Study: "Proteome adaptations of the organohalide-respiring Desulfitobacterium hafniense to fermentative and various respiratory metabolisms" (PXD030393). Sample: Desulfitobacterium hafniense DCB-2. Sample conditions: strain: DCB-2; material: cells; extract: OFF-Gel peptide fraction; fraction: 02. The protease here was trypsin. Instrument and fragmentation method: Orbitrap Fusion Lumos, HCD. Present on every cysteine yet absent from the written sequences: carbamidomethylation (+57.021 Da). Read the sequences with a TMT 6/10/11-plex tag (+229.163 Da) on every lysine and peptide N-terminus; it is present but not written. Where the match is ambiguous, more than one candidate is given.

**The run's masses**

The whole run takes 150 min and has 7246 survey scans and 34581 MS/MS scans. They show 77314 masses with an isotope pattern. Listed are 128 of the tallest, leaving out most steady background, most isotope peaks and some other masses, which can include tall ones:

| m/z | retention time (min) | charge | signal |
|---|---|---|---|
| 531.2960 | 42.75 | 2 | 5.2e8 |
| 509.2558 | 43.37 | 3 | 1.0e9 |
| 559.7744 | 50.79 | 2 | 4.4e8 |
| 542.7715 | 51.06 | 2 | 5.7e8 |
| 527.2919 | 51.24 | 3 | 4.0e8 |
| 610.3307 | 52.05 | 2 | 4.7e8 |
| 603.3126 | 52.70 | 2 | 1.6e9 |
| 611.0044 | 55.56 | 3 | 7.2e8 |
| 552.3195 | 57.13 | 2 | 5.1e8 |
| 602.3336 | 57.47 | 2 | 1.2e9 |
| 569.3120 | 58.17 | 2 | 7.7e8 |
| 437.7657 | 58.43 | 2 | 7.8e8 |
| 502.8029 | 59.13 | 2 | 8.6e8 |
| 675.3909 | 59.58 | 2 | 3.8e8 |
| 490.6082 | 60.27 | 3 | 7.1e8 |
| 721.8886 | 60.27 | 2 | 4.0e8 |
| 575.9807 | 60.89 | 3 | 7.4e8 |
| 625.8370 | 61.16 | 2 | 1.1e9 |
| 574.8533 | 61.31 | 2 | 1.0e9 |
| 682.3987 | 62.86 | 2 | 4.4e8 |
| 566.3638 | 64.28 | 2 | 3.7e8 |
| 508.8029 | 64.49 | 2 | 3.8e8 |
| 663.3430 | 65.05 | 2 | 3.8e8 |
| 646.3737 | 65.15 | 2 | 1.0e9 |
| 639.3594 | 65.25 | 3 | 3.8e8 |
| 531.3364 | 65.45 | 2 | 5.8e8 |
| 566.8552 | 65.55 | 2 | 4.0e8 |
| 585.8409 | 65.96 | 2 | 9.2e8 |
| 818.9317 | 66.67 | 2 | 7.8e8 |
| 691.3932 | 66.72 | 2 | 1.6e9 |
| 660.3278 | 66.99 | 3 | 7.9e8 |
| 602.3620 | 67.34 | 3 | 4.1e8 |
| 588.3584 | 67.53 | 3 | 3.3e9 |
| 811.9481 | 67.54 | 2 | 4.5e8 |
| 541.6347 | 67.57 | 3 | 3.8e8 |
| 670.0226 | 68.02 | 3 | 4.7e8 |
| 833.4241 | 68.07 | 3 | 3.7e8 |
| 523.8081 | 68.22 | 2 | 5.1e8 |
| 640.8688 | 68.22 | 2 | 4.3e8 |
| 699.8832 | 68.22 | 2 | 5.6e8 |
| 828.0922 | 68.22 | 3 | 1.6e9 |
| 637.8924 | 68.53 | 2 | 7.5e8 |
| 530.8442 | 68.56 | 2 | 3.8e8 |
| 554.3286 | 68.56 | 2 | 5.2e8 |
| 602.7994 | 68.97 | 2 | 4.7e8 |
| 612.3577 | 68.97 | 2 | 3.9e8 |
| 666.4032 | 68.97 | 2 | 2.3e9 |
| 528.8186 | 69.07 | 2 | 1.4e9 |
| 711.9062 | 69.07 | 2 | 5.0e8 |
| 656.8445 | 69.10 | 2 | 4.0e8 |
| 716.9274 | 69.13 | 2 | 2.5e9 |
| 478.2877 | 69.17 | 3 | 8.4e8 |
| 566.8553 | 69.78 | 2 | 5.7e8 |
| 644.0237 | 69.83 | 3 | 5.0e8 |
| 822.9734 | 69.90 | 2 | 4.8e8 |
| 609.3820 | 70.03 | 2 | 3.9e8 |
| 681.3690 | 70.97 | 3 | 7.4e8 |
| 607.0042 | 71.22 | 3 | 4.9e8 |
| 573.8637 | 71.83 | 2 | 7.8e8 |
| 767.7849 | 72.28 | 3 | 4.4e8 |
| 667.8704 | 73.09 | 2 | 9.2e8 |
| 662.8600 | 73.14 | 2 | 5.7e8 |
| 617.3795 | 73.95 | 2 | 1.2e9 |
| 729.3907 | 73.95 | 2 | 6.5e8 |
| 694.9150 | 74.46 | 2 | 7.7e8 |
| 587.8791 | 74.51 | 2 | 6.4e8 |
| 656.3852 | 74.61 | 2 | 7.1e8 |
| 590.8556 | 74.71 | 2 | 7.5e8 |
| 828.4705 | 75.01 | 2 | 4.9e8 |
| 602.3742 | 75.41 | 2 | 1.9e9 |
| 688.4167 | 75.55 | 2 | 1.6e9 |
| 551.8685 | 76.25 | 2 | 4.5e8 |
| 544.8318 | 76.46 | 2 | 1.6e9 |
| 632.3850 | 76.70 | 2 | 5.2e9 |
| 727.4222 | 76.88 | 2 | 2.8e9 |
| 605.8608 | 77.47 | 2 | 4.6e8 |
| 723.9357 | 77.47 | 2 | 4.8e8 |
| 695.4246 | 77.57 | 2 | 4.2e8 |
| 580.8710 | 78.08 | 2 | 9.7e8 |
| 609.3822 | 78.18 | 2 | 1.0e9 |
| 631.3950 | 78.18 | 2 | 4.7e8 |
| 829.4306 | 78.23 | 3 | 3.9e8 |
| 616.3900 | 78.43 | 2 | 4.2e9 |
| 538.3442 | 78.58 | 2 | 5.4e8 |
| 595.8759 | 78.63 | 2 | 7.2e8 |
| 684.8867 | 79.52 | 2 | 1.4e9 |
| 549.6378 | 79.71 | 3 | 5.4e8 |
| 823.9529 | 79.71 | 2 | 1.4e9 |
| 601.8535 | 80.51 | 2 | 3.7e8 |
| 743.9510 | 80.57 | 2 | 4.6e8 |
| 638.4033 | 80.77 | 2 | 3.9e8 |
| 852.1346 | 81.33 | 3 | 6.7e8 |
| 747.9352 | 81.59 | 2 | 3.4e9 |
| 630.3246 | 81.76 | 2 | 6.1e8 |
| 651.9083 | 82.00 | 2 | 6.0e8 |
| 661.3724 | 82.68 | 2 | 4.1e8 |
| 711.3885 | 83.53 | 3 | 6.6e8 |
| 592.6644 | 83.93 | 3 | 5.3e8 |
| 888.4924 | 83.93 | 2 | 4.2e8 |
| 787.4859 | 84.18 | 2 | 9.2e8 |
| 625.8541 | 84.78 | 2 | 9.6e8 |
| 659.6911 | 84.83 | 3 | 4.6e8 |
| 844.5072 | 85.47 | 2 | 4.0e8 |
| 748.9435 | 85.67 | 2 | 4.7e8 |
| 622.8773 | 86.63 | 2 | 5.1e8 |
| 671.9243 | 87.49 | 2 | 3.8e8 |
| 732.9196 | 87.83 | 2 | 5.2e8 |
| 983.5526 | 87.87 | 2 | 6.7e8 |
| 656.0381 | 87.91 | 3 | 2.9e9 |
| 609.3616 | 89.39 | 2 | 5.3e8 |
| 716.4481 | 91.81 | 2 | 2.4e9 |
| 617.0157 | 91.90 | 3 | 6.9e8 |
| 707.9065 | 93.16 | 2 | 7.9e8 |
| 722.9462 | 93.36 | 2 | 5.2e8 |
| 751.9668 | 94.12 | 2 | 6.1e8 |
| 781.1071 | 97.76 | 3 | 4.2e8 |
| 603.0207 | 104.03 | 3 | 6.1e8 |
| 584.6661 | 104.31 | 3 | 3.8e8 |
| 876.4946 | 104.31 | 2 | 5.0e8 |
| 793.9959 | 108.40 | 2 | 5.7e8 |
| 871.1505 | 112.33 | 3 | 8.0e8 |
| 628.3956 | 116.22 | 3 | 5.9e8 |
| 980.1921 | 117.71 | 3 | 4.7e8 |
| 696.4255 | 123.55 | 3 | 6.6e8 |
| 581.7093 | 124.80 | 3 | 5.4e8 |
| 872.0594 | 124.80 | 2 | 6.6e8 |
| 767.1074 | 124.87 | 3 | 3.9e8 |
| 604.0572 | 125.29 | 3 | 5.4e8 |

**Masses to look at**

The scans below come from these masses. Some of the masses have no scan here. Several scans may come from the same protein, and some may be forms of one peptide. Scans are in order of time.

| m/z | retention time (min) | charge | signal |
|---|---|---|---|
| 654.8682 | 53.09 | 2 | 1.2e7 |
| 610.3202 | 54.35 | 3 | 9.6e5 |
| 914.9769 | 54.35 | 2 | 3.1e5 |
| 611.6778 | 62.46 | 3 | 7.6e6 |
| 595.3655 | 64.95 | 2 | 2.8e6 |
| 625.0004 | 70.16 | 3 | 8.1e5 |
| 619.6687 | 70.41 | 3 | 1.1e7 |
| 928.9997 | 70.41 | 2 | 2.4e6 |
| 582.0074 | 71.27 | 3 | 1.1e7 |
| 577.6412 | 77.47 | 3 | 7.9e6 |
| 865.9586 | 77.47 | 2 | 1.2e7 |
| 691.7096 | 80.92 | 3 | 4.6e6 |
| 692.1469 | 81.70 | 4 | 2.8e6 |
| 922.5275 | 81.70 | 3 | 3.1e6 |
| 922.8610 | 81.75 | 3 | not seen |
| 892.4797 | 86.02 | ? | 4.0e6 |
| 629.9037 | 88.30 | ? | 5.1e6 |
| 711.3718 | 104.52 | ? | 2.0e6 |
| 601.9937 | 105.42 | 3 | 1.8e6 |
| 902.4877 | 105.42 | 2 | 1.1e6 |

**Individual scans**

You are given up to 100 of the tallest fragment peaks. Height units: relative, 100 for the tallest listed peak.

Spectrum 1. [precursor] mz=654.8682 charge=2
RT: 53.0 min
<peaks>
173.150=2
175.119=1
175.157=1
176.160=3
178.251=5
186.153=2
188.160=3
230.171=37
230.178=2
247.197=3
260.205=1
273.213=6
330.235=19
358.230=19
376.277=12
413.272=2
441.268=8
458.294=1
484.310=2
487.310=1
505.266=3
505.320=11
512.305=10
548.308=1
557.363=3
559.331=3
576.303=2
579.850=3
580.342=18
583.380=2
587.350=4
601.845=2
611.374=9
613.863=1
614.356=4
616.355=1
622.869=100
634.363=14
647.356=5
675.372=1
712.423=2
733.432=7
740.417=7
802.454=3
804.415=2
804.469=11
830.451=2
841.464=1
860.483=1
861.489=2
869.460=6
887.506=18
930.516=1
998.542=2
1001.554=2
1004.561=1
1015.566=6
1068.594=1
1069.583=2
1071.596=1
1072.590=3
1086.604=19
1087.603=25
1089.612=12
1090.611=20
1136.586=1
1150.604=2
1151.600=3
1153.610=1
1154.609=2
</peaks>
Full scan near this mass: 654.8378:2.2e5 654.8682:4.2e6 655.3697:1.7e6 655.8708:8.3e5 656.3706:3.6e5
Peptide candidates:
  QM[Oxidation]AVEEK	99%
From: Peptide chain release factor 2 (prfB, B8FYY9)
Annotation: whole tag at 230.17, a1 at 330.24, b1 at 358.23, y1 at 376.28, b2-CH4SO at 441.27, y2-H2O at 487.31, b2 at 505.27, y2 at 505.32, b3-CH4SO at 512.31, a3 at 548.31, b3 at 576.30, b4-CH4SO at 611.37, y3-H2O at 616.36, prec-CH4SO²⁺ at 622.87, y3 at 634.36, b4 at 675.37, y4 at 733.43, b5-CH4SO at 740.42, b5 at 804.42, y5 at 804.47, b6-CH4SO at 869.46, y6-CH4SO at 887.51

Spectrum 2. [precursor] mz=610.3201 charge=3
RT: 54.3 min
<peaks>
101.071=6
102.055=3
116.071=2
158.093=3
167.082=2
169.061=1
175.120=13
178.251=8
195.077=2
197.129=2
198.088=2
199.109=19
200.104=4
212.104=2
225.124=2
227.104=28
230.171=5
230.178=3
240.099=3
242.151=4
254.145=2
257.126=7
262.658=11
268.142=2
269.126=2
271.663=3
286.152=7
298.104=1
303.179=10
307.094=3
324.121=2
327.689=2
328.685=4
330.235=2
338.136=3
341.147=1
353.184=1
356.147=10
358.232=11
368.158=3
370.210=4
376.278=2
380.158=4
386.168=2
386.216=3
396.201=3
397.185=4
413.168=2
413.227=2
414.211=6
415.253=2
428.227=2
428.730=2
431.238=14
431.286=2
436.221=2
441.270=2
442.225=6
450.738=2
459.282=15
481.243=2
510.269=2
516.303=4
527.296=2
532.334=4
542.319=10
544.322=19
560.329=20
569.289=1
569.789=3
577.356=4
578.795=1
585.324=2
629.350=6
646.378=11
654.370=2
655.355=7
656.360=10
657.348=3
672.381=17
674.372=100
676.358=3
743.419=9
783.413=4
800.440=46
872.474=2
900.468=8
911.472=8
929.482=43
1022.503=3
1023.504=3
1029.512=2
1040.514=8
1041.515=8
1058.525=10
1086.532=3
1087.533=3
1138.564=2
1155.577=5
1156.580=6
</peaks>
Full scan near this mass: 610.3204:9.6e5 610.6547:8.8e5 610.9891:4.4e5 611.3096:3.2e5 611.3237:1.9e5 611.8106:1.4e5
Peptide candidates:
  QTTNPEEGAQLQQR	99%
From: 60 kDa chaperonin (Dhaf_0735, B8FW13)
Annotation: imm. Q at 101.07, imm. E at 102.06, y1-NH3 at 158.09, y1 at 175.12, internal PE-CO at 199.11, internal AQ at 200.10, internal NP at 212.10, internal PE at 227.10, whole tag at 230.17, internal QL at 242.15, internal QQ at 257.13, y2-NH3 at 286.15, y2 at 303.18, a1 at 330.24, internal PEE-H2O at 338.14, internal NPE at 341.15, internal PEE at 356.15, b1 at 358.23, internal QLQ at 370.21, internal EGAQ at 386.17, internal PEEG at 413.17, y3-H2O at 413.23, y3-NH3 at 414.21, y3 at 431.24, a2 at 431.29, b2-H2O at 441.27, b2 at 459.28, y4-NH3 at 527.30, a3 at 532.33, b3-H2O at 542.32, y4 at 544.32, b3 at 560.33, y10-H2O²⁺ at 569.29, a4 at 646.38, y5-NH3 at 655.36, b4-H2O at 656.36, b4-NH3 at 657.35, y5 at 672.38, b4 at 674.37, y6 at 743.42, y7-NH3 at 783.41, y7 at 800.44, a6 at 872.47, b6 at 900.47, y8-H2O at 911.47, y8 at 929.48, b7 at 1029.51, y9-H2O at 1040.51, y9-H2O isotope at 1041.52, y9 at 1058.53, b8 at 1086.53, b8 isotope at 1087.53, y10-NH3 at 1138.56, y10 at 1155.58, y10 isotope at 1156.58

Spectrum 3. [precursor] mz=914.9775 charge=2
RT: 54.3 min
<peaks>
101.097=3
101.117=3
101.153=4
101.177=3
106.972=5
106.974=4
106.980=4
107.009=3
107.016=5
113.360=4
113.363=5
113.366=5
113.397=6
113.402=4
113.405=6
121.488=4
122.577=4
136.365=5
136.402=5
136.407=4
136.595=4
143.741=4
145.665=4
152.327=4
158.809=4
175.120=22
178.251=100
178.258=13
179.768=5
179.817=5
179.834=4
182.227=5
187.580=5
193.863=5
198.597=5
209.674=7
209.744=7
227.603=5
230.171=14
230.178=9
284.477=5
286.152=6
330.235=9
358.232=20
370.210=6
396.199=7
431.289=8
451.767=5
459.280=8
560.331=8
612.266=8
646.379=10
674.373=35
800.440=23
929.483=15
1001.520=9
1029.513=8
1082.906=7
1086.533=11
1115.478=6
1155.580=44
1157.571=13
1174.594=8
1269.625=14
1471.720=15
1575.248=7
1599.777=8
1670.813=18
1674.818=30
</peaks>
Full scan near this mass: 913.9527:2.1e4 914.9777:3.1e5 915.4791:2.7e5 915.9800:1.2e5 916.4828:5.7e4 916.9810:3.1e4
Same neutral mass as scan 2, at another charge and at about the same time. The peaks in common include scan 2's b3, b4, b7, b8, y1, y7, y8 and y10.
Peptide candidates:
  QTTNPEEGAQLQQR	99%
From: 60 kDa chaperonin (Dhaf_0735, B8FW13)
Annotation: y1 at 175.12, whole tag at 230.17, y2-NH3 at 286.15, a1 at 330.24, b1 at 358.23, internal QLQ at 370.21, a2 at 431.29, b2 at 459.28, b3 at 560.33, internal PEEGAQ at 612.27, a4 at 646.38, b4 at 674.37, y7 at 800.44, y8 at 929.48, a7 at 1001.52, b7 at 1029.51, b8 at 1086.53, y10 at 1155.58, b9 at 1157.57, y11 at 1269.63, y13 at 1471.72

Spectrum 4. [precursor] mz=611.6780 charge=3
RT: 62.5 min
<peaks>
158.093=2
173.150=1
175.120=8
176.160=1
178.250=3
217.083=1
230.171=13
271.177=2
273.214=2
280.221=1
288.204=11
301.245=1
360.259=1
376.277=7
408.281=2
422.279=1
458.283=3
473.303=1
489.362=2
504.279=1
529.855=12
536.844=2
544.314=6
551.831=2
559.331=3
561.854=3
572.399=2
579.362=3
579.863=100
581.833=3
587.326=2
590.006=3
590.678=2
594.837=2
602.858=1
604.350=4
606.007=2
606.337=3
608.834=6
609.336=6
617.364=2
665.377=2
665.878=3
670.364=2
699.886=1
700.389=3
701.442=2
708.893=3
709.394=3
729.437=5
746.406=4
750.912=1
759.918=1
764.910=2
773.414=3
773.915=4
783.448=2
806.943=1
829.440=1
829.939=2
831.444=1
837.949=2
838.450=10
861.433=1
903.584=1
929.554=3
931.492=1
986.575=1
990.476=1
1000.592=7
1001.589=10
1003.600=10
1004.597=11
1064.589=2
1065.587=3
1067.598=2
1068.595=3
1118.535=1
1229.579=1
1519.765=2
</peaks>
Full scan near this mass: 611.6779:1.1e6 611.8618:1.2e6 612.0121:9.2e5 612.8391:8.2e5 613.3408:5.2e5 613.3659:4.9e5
Peptide candidates:
  KQQEDEISEIR	99%
From: Peptide chain release factor 2 (prfB, B8FYY9)
Annotation: y1-NH3 at 158.09, y1 at 175.12, whole tag at 230.17, y2-NH3 at 271.18, y2 at 288.20, b3²⁺ at 422.28, y4 at 504.28, b5²⁺ at 544.31, prec-NH3³⁺ at 606.01, prec-NH3³⁺ isotope at 606.34, b6²⁺ at 608.83, b6²⁺ isotope at 609.34, y5 at 617.36, b7²⁺ at 665.38, b7²⁺ isotope at 665.88, b8-H2O²⁺ at 699.89, b8²⁺ at 708.89, b8²⁺ isotope at 709.39, y6 at 746.41, b9²⁺ at 773.41, b9²⁺ isotope at 773.92, y7 at 861.43, y8 at 990.48, y9 at 1118.54, y10-NH3 at 1229.58

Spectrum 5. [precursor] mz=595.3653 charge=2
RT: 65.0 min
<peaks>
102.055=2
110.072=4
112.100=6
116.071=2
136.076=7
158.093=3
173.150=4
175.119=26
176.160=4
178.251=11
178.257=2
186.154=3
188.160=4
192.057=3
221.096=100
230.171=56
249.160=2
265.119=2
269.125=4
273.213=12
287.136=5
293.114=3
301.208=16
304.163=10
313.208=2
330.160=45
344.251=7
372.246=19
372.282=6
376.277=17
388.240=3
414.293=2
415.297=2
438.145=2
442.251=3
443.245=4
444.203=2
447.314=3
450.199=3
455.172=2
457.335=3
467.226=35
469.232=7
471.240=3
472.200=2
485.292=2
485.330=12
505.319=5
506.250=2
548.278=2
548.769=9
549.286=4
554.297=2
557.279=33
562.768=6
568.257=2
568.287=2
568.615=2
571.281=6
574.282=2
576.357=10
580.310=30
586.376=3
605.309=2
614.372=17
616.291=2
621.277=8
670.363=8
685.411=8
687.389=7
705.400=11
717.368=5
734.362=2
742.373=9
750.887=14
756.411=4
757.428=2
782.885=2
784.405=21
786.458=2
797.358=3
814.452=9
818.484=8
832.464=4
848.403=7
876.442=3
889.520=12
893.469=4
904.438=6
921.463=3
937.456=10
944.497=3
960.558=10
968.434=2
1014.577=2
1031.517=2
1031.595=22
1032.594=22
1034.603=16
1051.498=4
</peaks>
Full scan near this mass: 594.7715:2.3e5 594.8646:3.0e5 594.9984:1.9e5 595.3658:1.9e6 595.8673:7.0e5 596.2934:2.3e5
Peptide candidates:
  AIAEAEK	35%
  AIAAEEK	10%
The order of two neighbouring residues is in doubt.
Annotation (top candidate): imm. E at 102.06, whole tag at 230.17, a1 at 273.21, b1 at 301.21, y1 at 376.28, b2 at 414.29, a3 at 457.34, b3 at 485.33, y2 at 505.32, y3 at 576.36, a4 at 586.38, b4 at 614.37, b5 at 685.41, y4-H2O at 687.39, y4 at 705.40, a6 at 786.46, b6 at 814.45, y6 at 889.52

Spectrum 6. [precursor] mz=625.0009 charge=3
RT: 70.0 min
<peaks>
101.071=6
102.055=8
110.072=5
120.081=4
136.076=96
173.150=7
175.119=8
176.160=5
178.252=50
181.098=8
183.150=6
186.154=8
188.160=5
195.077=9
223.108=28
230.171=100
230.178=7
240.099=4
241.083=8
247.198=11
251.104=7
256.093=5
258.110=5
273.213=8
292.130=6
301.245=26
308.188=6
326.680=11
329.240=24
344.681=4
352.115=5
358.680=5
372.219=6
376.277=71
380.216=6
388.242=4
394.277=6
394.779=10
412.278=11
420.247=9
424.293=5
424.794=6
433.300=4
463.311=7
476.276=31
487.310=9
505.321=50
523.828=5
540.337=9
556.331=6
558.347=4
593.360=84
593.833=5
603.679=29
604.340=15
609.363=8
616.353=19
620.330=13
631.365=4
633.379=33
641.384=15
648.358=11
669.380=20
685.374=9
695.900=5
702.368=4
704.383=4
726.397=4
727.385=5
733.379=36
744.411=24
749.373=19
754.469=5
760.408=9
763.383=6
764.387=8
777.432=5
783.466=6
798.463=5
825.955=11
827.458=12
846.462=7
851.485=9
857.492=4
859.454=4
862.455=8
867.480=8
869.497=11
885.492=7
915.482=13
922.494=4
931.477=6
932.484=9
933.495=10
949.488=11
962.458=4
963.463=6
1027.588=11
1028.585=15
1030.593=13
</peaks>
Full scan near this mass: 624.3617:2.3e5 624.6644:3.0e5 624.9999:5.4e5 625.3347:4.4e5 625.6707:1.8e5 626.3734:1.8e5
Peptide candidates:
  VM[Dioxidation]QELSYQQEK	90%
From: Peptide chain release factor 2 (prfB, B8FYY9)
Annotation: imm. Q at 101.07, imm. E at 102.06, imm. Y at 136.08, whole tag at 230.17, a1 at 301.25, y3-H2O²⁺ at 308.19, b1 at 329.24, y4-H2O²⁺ at 372.22, y1 at 376.28, y2-H2O at 487.31, y2 at 505.32, y3-NH3 at 616.35, b3 at 620.33, y3 at 633.38, y4-NH3 at 744.41, b4 at 749.37, b5 at 862.46, b6-H2O at 931.48, b6 at 949.49

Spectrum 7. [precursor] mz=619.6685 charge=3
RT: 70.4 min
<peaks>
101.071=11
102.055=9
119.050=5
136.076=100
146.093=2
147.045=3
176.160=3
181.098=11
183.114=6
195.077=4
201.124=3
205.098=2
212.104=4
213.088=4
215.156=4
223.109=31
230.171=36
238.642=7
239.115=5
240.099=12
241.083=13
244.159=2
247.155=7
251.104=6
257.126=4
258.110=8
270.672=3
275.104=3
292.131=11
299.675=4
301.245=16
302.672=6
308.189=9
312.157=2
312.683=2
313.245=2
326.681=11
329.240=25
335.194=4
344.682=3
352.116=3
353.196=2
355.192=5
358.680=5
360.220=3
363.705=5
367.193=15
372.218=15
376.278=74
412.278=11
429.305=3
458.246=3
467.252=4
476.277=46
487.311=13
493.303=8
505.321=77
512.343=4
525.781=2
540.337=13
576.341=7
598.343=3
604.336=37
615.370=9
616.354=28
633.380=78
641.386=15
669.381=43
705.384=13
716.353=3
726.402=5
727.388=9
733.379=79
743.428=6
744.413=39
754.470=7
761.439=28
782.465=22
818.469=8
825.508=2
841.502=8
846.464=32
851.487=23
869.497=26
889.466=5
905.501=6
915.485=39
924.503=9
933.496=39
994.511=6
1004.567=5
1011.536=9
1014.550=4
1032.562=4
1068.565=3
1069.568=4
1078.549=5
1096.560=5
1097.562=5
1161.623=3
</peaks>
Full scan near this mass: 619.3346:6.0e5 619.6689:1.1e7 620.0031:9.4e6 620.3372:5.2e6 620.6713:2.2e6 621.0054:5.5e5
Relative to scan 6, this peptide measures about 16.00 Da lighter. The peaks in common include scan 6's b1, y1, y2 and y3. Moved by the same mass: scan 6's b3 to 604.34, b4 to 733.38, b5 to 846.46, b6 to 933.50.
Peptide candidates:
  VM[Oxidation]QELSYQQEK	99%
From: Peptide chain release factor 2 (prfB, B8FYY9)
Annotation: imm. Q at 101.07, imm. E at 102.06, imm. Y at 136.08, internal LS-H2O at 183.11, internal LS at 201.12, internal SY-CO at 223.11, whole tag at 230.17, internal QE-H2O at 240.10, y2-H2O²⁺ at 244.16, internal SY at 251.10, internal QQ at 257.13, internal QE at 258.11, internal YQ at 292.13, a1 at 301.25, y3-H2O²⁺ at 308.19, b1 at 329.24, y4-H2O²⁺ at 372.22, y1 at 376.28, b2-CH4SO at 412.28, b2 at 476.28, y2-H2O at 487.31, y2 at 505.32, b3-CH4SO at 540.34, a3 at 576.34, b3 at 604.34, y3-H2O at 615.37, y3-NH3 at 616.35, y3 at 633.38, b4-CH4SO at 669.38, a4 at 705.38, b4-NH3 at 716.35, b4 at 733.38, y4-H2O at 743.43, y4-NH3 at 744.41, y4 at 761.44, b5-CH4SO at 782.47, a5 at 818.47, b5 at 846.46, b6-CH4SO at 869.50, a6 at 905.50, b6-H2O at 915.49, y5 at 924.50, b6 at 933.50, y6-NH3 at 994.51, y6 at 1011.54, b7-CH4SO at 1032.56, a7 at 1068.57, a7 isotope at 1069.57, b7-H2O at 1078.55, b7 at 1096.56, b7 isotope at 1097.56

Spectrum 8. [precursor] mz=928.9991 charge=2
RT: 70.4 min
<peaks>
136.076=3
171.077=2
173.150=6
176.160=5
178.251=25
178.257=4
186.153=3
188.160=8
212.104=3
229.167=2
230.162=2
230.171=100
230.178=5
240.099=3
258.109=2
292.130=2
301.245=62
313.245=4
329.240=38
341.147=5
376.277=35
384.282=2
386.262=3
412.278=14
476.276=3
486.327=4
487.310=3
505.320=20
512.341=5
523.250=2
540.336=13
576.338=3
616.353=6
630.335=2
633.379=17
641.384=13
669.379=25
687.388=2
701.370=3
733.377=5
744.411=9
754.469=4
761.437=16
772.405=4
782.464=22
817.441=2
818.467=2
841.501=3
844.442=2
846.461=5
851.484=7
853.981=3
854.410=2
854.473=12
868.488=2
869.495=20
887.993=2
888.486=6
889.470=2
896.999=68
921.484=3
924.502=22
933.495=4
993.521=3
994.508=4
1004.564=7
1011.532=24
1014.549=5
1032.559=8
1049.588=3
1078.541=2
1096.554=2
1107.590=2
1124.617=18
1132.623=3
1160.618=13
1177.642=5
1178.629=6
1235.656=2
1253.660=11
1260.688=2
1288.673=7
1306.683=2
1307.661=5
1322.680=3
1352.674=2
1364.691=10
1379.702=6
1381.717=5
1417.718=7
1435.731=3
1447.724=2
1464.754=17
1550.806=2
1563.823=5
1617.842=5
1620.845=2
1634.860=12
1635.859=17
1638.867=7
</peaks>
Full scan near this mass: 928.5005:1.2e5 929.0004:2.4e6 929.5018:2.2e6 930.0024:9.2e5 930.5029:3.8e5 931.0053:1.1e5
Same neutral mass as scan 7, at another charge and at about the same time. Recurring here: scan 7's b6, b7, y1, y2, y3, y4, y5 and y6.
Peptide candidates:
  VM[Oxidation]QELSYQQEK	99%
From: Peptide chain release factor 2 (prfB, B8FYY9)
Annotation: imm. Y at 136.08, whole tag at 230.17, a1 at 301.25, b1 at 329.24, y1 at 376.28, b2-CH4SO at 412.28, b2 at 476.28, y2-H2O at 487.31, y2 at 505.32, b3-CH4SO at 540.34, a3 at 576.34, y3-NH3 at 616.35, y3 at 633.38, b4-CH4SO at 669.38, b4 at 733.38, y4-NH3 at 744.41, y4 at 761.44, b5-CH4SO at 782.46, a5 at 818.47, b5 at 846.46, b6-CH4SO at 869.50, prec-CH4SO²⁺ at 897.00, y5 at 924.50, b6 at 933.50, y6-H2O at 993.52, y6-NH3 at 994.51, y6 at 1011.53, b7-CH4SO at 1032.56, b7-H2O at 1078.54, b7 at 1096.55, y7-NH3 at 1107.59, y7 at 1124.62, b8-CH4SO at 1160.62, y8-H2O at 1235.66, y8 at 1253.66, b9-CH4SO at 1288.67, b9 at 1352.67, y9-NH3 at 1364.69, y9 at 1381.72, b10-CH4SO at 1417.72, y10-CH4SO at 1464.75

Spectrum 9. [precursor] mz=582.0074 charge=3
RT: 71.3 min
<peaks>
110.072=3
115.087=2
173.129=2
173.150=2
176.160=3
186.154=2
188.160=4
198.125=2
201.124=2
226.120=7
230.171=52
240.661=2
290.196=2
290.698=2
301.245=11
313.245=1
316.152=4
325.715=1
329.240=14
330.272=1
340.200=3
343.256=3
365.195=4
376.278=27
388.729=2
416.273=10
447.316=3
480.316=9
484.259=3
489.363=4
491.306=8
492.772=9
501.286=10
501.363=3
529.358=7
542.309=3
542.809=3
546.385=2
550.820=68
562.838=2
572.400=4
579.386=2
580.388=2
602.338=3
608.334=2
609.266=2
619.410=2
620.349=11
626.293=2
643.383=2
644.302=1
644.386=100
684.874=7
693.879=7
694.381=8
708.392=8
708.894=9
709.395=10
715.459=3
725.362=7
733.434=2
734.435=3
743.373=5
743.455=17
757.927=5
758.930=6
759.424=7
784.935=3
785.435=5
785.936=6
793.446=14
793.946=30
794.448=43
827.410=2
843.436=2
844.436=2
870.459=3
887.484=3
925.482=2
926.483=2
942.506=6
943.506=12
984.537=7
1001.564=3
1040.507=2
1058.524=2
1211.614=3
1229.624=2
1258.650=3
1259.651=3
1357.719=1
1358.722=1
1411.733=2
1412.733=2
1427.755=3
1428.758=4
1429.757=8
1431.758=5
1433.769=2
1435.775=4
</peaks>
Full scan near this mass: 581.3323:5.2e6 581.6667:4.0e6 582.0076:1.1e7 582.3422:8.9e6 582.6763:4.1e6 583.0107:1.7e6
Peptide candidates:
  VSLDVPQREDK	99%
From: Peptide chain release factor 2 (prfB, B8FYY9)
Annotation: internal SL-CO at 173.13, internal PQ-CO at 198.13, internal SL at 201.12, internal PQ at 226.12, whole tag at 230.17, a1 at 301.25, internal SLD at 316.15, b1 at 329.24, y1 at 376.28, y4²⁺ at 388.73, b2 at 416.27, y2 at 491.31, y6-NH3²⁺ at 492.77, y6²⁺ at 501.29, a3 at 501.36, b3 at 529.36, y7-NH3²⁺ at 542.31, y7-NH3²⁺ isotope at 542.81, y7²⁺ at 550.82, b8²⁺ at 562.84, y3-H2O at 602.34, y8²⁺ at 608.33, y3 at 620.35, internal PQRED at 626.29, b4 at 644.39, b10²⁺ at 684.87, y10²⁺ at 708.39, y10²⁺ isotope at 708.89, y10²⁺ 2nd isotope at 709.40, a5 at 715.46, b5 at 743.46, y4-NH3 at 759.42, y5-NH3 at 887.48, y6-NH3 at 984.54, y6 at 1001.56

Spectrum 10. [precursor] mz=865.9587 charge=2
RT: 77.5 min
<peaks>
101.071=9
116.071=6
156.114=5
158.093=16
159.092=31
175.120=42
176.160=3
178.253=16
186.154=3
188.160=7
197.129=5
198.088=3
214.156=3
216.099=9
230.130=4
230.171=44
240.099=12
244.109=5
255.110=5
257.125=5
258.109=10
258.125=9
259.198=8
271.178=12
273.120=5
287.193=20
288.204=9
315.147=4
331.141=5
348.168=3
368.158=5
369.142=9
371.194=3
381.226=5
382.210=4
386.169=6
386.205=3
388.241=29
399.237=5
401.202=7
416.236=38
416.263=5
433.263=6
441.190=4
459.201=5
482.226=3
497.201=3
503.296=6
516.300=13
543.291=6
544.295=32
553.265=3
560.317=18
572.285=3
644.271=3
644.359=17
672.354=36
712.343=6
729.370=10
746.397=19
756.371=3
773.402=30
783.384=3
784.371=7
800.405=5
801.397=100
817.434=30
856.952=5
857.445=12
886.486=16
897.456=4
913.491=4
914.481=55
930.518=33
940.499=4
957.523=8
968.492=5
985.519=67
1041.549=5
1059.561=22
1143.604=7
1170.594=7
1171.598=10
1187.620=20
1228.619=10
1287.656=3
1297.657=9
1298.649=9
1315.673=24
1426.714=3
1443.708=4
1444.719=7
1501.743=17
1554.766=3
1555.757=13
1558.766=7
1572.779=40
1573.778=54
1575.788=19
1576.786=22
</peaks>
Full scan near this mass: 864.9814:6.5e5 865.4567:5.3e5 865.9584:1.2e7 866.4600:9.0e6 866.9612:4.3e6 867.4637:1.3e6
Peptide candidates:
  GEQQEIAWGSQIR	99%
From: Peptide chain release factor 2 (prfB, B8FYY9)
Annotation: imm. Q at 101.07, y1-NH3 at 158.09, imm. W at 159.09, y1 at 175.12, internal SQ-H2O at 198.09, internal SQ at 216.10, internal AW-CO at 230.13, whole tag at 230.17, internal EQ-H2O at 240.10, internal WG at 244.11, internal GSQ-H2O at 255.11, internal QQ at 257.13, internal EQ at 258.11, internal AW at 258.13, a1 at 259.20, y2-NH3 at 271.18, internal GSQ at 273.12, b1 at 287.19, y2 at 288.20, internal AWG at 315.15, internal WGS at 331.14, internal EQQ-H2O at 368.16, internal QEI at 371.19, internal EQQ at 386.17, internal GSQI at 386.21, a2 at 388.24, y3-NH3 at 399.24, b2 at 416.24, y3 at 416.26, internal WGSQ at 459.20, y4 at 503.30, a3 at 516.30, y5-NH3 at 543.29, b3 at 544.30, y5 at 560.32, a4 at 644.36, b4 at 672.35, y6-NH3 at 729.37, y6 at 746.40, a5 at 773.40, b5-H2O at 783.38, b5-NH3 at 784.37, y7-NH3 at 800.41, b5 at 801.40, y7 at 817.43, prec-H2O²⁺ at 856.95, prec-NH3²⁺ at 857.45, a6 at 886.49, b6-NH3 at 897.46, y8-NH3 at 913.49, b6 at 914.48, y8 at 930.52, a7 at 957.52, b7-NH3 at 968.49, b7 at 985.52, y9-H2O at 1041.55, y9 at 1059.56, a8 at 1143.60, y10-NH3 at 1170.59, b8 at 1171.60, y10 at 1187.62, b9 at 1228.62, y11-NH3 at 1298.65, y12-H2O at 1426.71, b11 at 1443.71, y12 at 1444.72

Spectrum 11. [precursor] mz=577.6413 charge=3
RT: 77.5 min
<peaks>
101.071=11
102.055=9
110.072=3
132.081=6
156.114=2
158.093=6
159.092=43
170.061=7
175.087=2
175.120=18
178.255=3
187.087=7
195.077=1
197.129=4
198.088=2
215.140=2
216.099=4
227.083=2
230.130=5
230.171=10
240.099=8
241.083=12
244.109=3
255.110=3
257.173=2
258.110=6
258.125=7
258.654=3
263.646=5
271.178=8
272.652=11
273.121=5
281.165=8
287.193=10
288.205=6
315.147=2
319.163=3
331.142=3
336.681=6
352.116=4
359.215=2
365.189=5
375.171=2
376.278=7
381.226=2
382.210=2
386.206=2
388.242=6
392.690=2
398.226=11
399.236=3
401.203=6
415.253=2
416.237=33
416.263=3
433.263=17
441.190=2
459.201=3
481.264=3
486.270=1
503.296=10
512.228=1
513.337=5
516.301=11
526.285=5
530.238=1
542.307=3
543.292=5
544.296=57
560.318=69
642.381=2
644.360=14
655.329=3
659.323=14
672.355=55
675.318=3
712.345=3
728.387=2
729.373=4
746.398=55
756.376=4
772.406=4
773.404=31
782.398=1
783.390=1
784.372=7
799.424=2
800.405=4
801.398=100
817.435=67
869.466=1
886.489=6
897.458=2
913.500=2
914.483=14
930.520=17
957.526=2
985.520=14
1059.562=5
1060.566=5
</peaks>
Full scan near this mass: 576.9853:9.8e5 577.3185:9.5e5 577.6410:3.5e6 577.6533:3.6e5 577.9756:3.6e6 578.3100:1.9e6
The same neutral mass as scan 10, at another charge and at about the same time. Shared peaks include scan 10's y2, y3, y4, y5, y6, y7, y8 and y9.
Peptide candidates:
  GEQQEIAWGSQIR	99%
From: Peptide chain release factor 2 (prfB, B8FYY9)
Annotation: imm. Q at 101.07, imm. E at 102.06, y1-NH3 at 158.09, imm. W at 159.09, y1 at 175.12, internal SQ-H2O at 198.09, internal SQ at 216.10, internal AW-CO at 230.13, whole tag at 230.17, internal EQ-H2O at 240.10, internal WG at 244.11, internal GSQ-H2O at 255.11, internal EQ at 258.11, internal AW at 258.13, y2-NH3 at 271.18, internal GSQ at 273.12, b1 at 287.19, y2 at 288.21, internal AWG at 315.15, internal WGS at 331.14, y6-NH3²⁺ at 365.19, internal GSQI at 386.21, a2 at 388.24, b2-H2O at 398.23, y3-NH3 at 399.24, b2 at 416.24, y3 at 416.26, internal WGSQ at 459.20, y4-NH3 at 486.27, y4 at 503.30, a3 at 516.30, b3-H2O at 526.29, y5-H2O at 542.31, y5-NH3 at 543.29, b3 at 544.30, y5 at 560.32, a4 at 644.36, b4-NH3 at 655.33, b4 at 672.36, y6-H2O at 728.39, y6-NH3 at 729.37, y6 at 746.40, a5 at 773.40, b5-H2O at 783.39, b5-NH3 at 784.37, y7-H2O at 799.42, y7-NH3 at 800.41, b5 at 801.40, y7 at 817.44, a6 at 886.49, b6-NH3 at 897.46, y8-NH3 at 913.50, b6 at 914.48, y8 at 930.52, a7 at 957.53, b7 at 985.52, y9 at 1059.56, y9 isotope at 1060.57

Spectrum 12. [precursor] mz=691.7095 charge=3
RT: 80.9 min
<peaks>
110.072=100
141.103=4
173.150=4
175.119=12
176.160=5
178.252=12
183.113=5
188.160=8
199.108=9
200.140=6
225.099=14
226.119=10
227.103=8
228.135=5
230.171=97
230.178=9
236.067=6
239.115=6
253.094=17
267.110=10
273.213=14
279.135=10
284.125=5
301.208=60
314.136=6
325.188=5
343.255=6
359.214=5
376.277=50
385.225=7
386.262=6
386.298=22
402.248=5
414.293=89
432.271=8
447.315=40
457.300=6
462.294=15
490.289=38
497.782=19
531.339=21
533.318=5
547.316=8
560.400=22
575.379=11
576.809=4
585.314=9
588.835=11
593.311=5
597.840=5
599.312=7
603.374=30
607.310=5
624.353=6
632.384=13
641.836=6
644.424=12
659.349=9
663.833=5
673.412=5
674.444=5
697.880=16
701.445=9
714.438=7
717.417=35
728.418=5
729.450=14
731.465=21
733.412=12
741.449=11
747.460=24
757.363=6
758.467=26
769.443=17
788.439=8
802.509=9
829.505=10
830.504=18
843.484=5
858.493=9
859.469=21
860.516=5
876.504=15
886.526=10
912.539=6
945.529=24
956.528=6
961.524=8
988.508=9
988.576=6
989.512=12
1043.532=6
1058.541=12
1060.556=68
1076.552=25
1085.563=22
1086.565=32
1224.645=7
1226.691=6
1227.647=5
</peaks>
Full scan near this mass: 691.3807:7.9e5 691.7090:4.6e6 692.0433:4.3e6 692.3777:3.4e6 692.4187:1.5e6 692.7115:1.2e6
Peptide candidates:
  TTVLGGAGTPESIQEQVR via the M+1 peak	90%
From: 60 kDa chaperonin (Dhaf_0735, B8FW13)
Annotation: y1 at 175.12, whole tag at 230.17, y3-NH3 at 385.23, y3 at 402.25, b2 at 432.27, b3 at 531.34, b4 at 644.42, y5 at 659.35, b5 at 701.45, b6 at 758.47, b7 at 829.51, b7 isotope at 830.50, y7 at 859.47, b8 at 886.53, y8 at 988.51, y8 isotope at 989.51, y9 at 1085.56, y9 isotope at 1086.57

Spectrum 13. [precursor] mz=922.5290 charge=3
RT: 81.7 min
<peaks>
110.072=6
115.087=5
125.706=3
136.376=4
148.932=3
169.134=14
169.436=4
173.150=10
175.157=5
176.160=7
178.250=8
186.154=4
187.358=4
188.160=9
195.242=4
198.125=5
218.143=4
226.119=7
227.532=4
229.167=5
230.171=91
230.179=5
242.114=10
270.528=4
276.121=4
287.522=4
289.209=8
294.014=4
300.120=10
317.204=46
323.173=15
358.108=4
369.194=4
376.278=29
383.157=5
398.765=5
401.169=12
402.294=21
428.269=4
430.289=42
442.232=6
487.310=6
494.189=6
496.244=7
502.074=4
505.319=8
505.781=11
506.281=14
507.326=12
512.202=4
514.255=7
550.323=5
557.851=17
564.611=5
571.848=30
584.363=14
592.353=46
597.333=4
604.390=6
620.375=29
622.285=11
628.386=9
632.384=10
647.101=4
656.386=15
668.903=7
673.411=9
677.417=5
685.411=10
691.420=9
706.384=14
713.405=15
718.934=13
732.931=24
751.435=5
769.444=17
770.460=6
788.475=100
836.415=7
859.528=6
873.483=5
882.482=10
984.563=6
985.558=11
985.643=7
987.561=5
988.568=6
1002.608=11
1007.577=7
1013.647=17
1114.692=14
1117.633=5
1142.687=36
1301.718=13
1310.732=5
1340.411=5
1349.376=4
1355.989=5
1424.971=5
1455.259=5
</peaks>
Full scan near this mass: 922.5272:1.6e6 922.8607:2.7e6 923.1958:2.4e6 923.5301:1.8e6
Peptide candidates:
  SLPEKEPPQPSDTLPVSEK	99%
From: ATP-dependent DNA helicase RecG (Dhaf_3834, B8FS62)
Annotation: internal PQ-CO at 198.13, internal PQ at 226.12, whole tag at 230.17, a1 at 289.21, internal PSD at 300.12, b1 at 317.20, internal PPQ at 323.17, y1 at 376.28, internal PSDT at 401.17, a2 at 402.29, b2 at 430.29, y2-H2O at 487.31, y2 at 505.32, b5²⁺ at 507.33, internal PSDTL at 514.26, b6²⁺ at 571.85, internal PEK at 584.36, y3 at 592.35, b7²⁺ at 620.38, internal PPQPSD at 622.29, a4 at 628.39, b4 at 656.39, b8²⁺ at 668.90, y4-H2O at 673.41, y4 at 691.42, y11-H2O²⁺ at 706.38, internal PEKE at 713.41, b9²⁺ at 732.93, y5-H2O at 770.46, y5 at 788.48, b12-H2O²⁺ at 873.48, b12²⁺ at 882.48, a5 at 985.64, y7 at 1002.61, b5 at 1013.65, a6 at 1114.69, y8 at 1117.63, b6 at 1142.69, y10 at 1301.72

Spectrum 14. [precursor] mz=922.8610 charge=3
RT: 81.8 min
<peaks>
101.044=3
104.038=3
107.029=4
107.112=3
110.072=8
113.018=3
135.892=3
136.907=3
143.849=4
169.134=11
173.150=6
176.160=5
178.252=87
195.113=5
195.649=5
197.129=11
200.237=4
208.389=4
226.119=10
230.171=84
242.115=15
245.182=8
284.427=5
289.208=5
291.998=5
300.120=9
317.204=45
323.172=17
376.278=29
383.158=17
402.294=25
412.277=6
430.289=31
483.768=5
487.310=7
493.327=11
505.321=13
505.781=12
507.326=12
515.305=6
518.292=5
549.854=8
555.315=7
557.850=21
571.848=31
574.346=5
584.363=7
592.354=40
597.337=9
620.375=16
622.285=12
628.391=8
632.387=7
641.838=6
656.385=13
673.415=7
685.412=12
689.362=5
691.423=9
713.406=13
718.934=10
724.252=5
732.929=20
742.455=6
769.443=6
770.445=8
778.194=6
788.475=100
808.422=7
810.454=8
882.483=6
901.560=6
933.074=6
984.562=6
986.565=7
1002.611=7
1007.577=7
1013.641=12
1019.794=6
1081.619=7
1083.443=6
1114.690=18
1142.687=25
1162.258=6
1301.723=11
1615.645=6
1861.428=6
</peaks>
Peptide candidates:
  SLPEKEPPQPSDTLPVSEK via the M+1 peak	99%
From: ATP-dependent DNA helicase RecG (Dhaf_3834, B8FS62)
Annotation: internal PV-CO at 169.13, internal PP at 195.11, internal PV at 197.13, internal PQ at 226.12, whole tag at 230.17, a1 at 289.21, internal PSD at 300.12, b1 at 317.20, internal PPQ at 323.17, y1 at 376.28, a2 at 402.29, b2-H2O at 412.28, b2 at 430.29, y2-H2O at 487.31, y2 at 505.32, b5²⁺ at 507.33, b6²⁺ at 571.85, y3-H2O at 574.35, internal PEK at 584.36, y3 at 592.35, b7²⁺ at 620.38, internal PPQPSD at 622.29, a4 at 628.39, b4 at 656.39, y4-H2O at 673.42, y4 at 691.42, internal PEKE at 713.41, b9²⁺ at 732.93, y5 at 788.48, internal PEKEP at 810.45, b12²⁺ at 882.48, y6 at 901.56, y7 at 1002.61, b5 at 1013.64, a6 at 1114.69, b6 at 1142.69, y10 at 1301.72

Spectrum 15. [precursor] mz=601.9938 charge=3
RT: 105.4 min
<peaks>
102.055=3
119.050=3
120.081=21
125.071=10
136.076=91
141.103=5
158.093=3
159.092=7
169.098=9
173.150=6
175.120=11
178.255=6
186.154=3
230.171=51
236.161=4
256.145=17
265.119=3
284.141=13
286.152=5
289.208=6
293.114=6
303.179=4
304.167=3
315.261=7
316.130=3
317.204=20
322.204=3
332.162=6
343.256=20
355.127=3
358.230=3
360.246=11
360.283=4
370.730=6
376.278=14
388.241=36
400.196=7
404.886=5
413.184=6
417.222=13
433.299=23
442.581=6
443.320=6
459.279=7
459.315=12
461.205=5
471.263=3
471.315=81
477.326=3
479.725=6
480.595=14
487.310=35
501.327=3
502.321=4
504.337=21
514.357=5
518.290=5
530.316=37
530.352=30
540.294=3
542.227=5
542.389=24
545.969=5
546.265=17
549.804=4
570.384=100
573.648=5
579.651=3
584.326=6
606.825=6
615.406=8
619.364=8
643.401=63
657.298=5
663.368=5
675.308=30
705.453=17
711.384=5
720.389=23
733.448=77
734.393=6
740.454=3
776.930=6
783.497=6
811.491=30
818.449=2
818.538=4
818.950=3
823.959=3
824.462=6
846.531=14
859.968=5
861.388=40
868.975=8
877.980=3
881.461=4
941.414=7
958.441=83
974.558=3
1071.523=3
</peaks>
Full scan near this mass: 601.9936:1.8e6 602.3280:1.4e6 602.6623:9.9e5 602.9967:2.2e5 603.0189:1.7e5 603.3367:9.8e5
Peptide candidates:
  LQVYIPWEENQR	99%
From: YigZ family protein (Dhaf_3065, B8G027)
Annotation: imm. E at 102.06, imm. Y at 136.08, y1-NH3 at 158.09, imm. W at 159.09, y1 at 175.12, whole tag at 230.17, internal PW-CO at 256.15, internal PW at 284.14, y2-NH3 at 286.15, y2 at 303.18, a1 at 315.26, internal WE at 316.13, b1 at 343.26, y3-NH3 at 400.20, internal PWE at 413.18, y3 at 417.22, a2 at 443.32, b2 at 471.32, y7²⁺ at 479.73, internal PWEE at 542.23, a3 at 542.39, y4 at 546.27, b3 at 570.38, y5-H2O at 657.30, y5 at 675.31, a4 at 705.45, b4 at 733.45, a5 at 818.54, b5 at 846.53, y6 at 861.39, y7-NH3 at 941.41, y7 at 958.44, y8 at 1071.52

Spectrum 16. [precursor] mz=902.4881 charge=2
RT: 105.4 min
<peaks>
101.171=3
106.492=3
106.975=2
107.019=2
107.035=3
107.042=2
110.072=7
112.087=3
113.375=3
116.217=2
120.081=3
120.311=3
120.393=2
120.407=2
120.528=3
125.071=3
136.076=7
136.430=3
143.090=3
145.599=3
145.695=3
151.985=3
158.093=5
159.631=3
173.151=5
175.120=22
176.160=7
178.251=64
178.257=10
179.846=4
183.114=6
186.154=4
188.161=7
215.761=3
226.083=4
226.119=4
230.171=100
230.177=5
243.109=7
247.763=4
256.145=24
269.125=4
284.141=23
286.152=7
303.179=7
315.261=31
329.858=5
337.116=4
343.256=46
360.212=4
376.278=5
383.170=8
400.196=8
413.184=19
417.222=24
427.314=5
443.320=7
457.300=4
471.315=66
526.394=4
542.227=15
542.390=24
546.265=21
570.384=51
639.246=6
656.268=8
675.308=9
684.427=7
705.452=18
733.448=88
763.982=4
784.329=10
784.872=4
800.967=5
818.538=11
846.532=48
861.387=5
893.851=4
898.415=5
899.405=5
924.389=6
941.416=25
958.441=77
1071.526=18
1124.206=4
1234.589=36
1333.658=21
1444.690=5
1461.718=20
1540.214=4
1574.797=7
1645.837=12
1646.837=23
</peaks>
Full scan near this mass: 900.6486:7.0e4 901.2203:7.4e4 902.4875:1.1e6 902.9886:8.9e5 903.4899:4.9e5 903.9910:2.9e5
The same neutral mass as scan 15, at another charge and at about the same time. The peaks in common include that scan's y1, y2, y3, y4, y5, y6, y7 and y8.
Peptide candidates:
  LQVYIPWEENQR	99%
From: YigZ family protein (Dhaf_3065, B8G027)
Annotation: imm. R-NH3 at 112.09, imm. Y at 136.08, y1-NH3 at 158.09, y1 at 175.12, whole tag at 230.17, internal NQ at 243.11, internal PW-CO at 256.15, internal PW at 284.14, y2-NH3 at 286.15, y2 at 303.18, a1 at 315.26, b1 at 343.26, y3-NH3 at 400.20, internal PWE at 413.18, y3 at 417.22, a2 at 443.32, b2 at 471.32, internal PWEE at 542.23, a3 at 542.39, y4 at 546.27, b3 at 570.38, internal PWEEN at 656.27, y5 at 675.31, a4 at 705.45, b4 at 733.45, internal PWEENQ at 784.33, a5 at 818.54, b5 at 846.53, y6 at 861.39, y7-NH3 at 941.42, y7 at 958.44, y8 at 1071.53, y9 at 1234.59, y10 at 1333.66, y11-NH3 at 1444.69, y11 at 1461.72

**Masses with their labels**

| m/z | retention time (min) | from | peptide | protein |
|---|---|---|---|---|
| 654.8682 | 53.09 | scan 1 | QM[Oxidation]AVEEK | prfB |
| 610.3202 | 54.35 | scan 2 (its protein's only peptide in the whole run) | QTTNPEEGAQLQQR | 60 kDa chaperonin (B8FW13) (rests on one peptide) |
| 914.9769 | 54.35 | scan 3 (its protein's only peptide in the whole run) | QTTNPEEGAQLQQR | 60 kDa chaperonin (B8FW13) (rests on one peptide) |
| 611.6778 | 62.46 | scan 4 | KQQEDEISEIR | prfB |
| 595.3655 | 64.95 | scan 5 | AIAEAEK (only a guess) | - |
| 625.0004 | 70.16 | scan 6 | VM[Dioxidation]QELSYQQEK | prfB |
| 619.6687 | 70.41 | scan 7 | VM[Oxidation]QELSYQQEK | prfB |
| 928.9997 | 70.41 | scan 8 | VM[Oxidation]QELSYQQEK | prfB |
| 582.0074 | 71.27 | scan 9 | VSLDVPQREDK | prfB |
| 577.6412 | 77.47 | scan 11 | GEQQEIAWGSQIR | prfB |
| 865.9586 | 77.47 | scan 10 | GEQQEIAWGSQIR | prfB |
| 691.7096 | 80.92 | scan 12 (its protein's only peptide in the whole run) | TTVLGGAGTPESIQEQVR via the M+1 peak | 60 kDa chaperonin (B8FW13) (rests on one peptide) |
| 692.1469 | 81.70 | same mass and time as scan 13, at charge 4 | SLPEKEPPQPSDTLPVSEK | ATP-dependent DNA helicase RecG (B8FS62) |
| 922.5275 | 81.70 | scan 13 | SLPEKEPPQPSDTLPVSEK | ATP-dependent DNA helicase RecG (B8FS62) |
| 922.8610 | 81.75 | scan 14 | SLPEKEPPQPSDTLPVSEK via the M+1 peak | ATP-dependent DNA helicase RecG (B8FS62) |
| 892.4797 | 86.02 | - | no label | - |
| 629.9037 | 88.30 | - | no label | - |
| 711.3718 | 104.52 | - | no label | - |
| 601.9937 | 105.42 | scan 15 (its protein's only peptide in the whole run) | LQVYIPWEENQR | YigZ family protein (B8G027) (rests on one peptide) |
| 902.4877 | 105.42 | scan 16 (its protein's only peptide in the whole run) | LQVYIPWEENQR | YigZ family protein (B8G027) (rests on one peptide) |

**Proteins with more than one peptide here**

- Scans 1, 4, 6, 7, 8, 9, 10 and 11: 5 peptides of Peptide chain release factor 2 (prfB, B8FYY9). These scans cover residues 21-31, 54-64, 83-89 and 300-323 of its 368 residues.
- Scans 2, 3 and 12: 2 peptides of 60 kDa chaperonin (Dhaf_0735, B8FW13). These scans cover residues 320-337 and 345-358 of its 515 residues.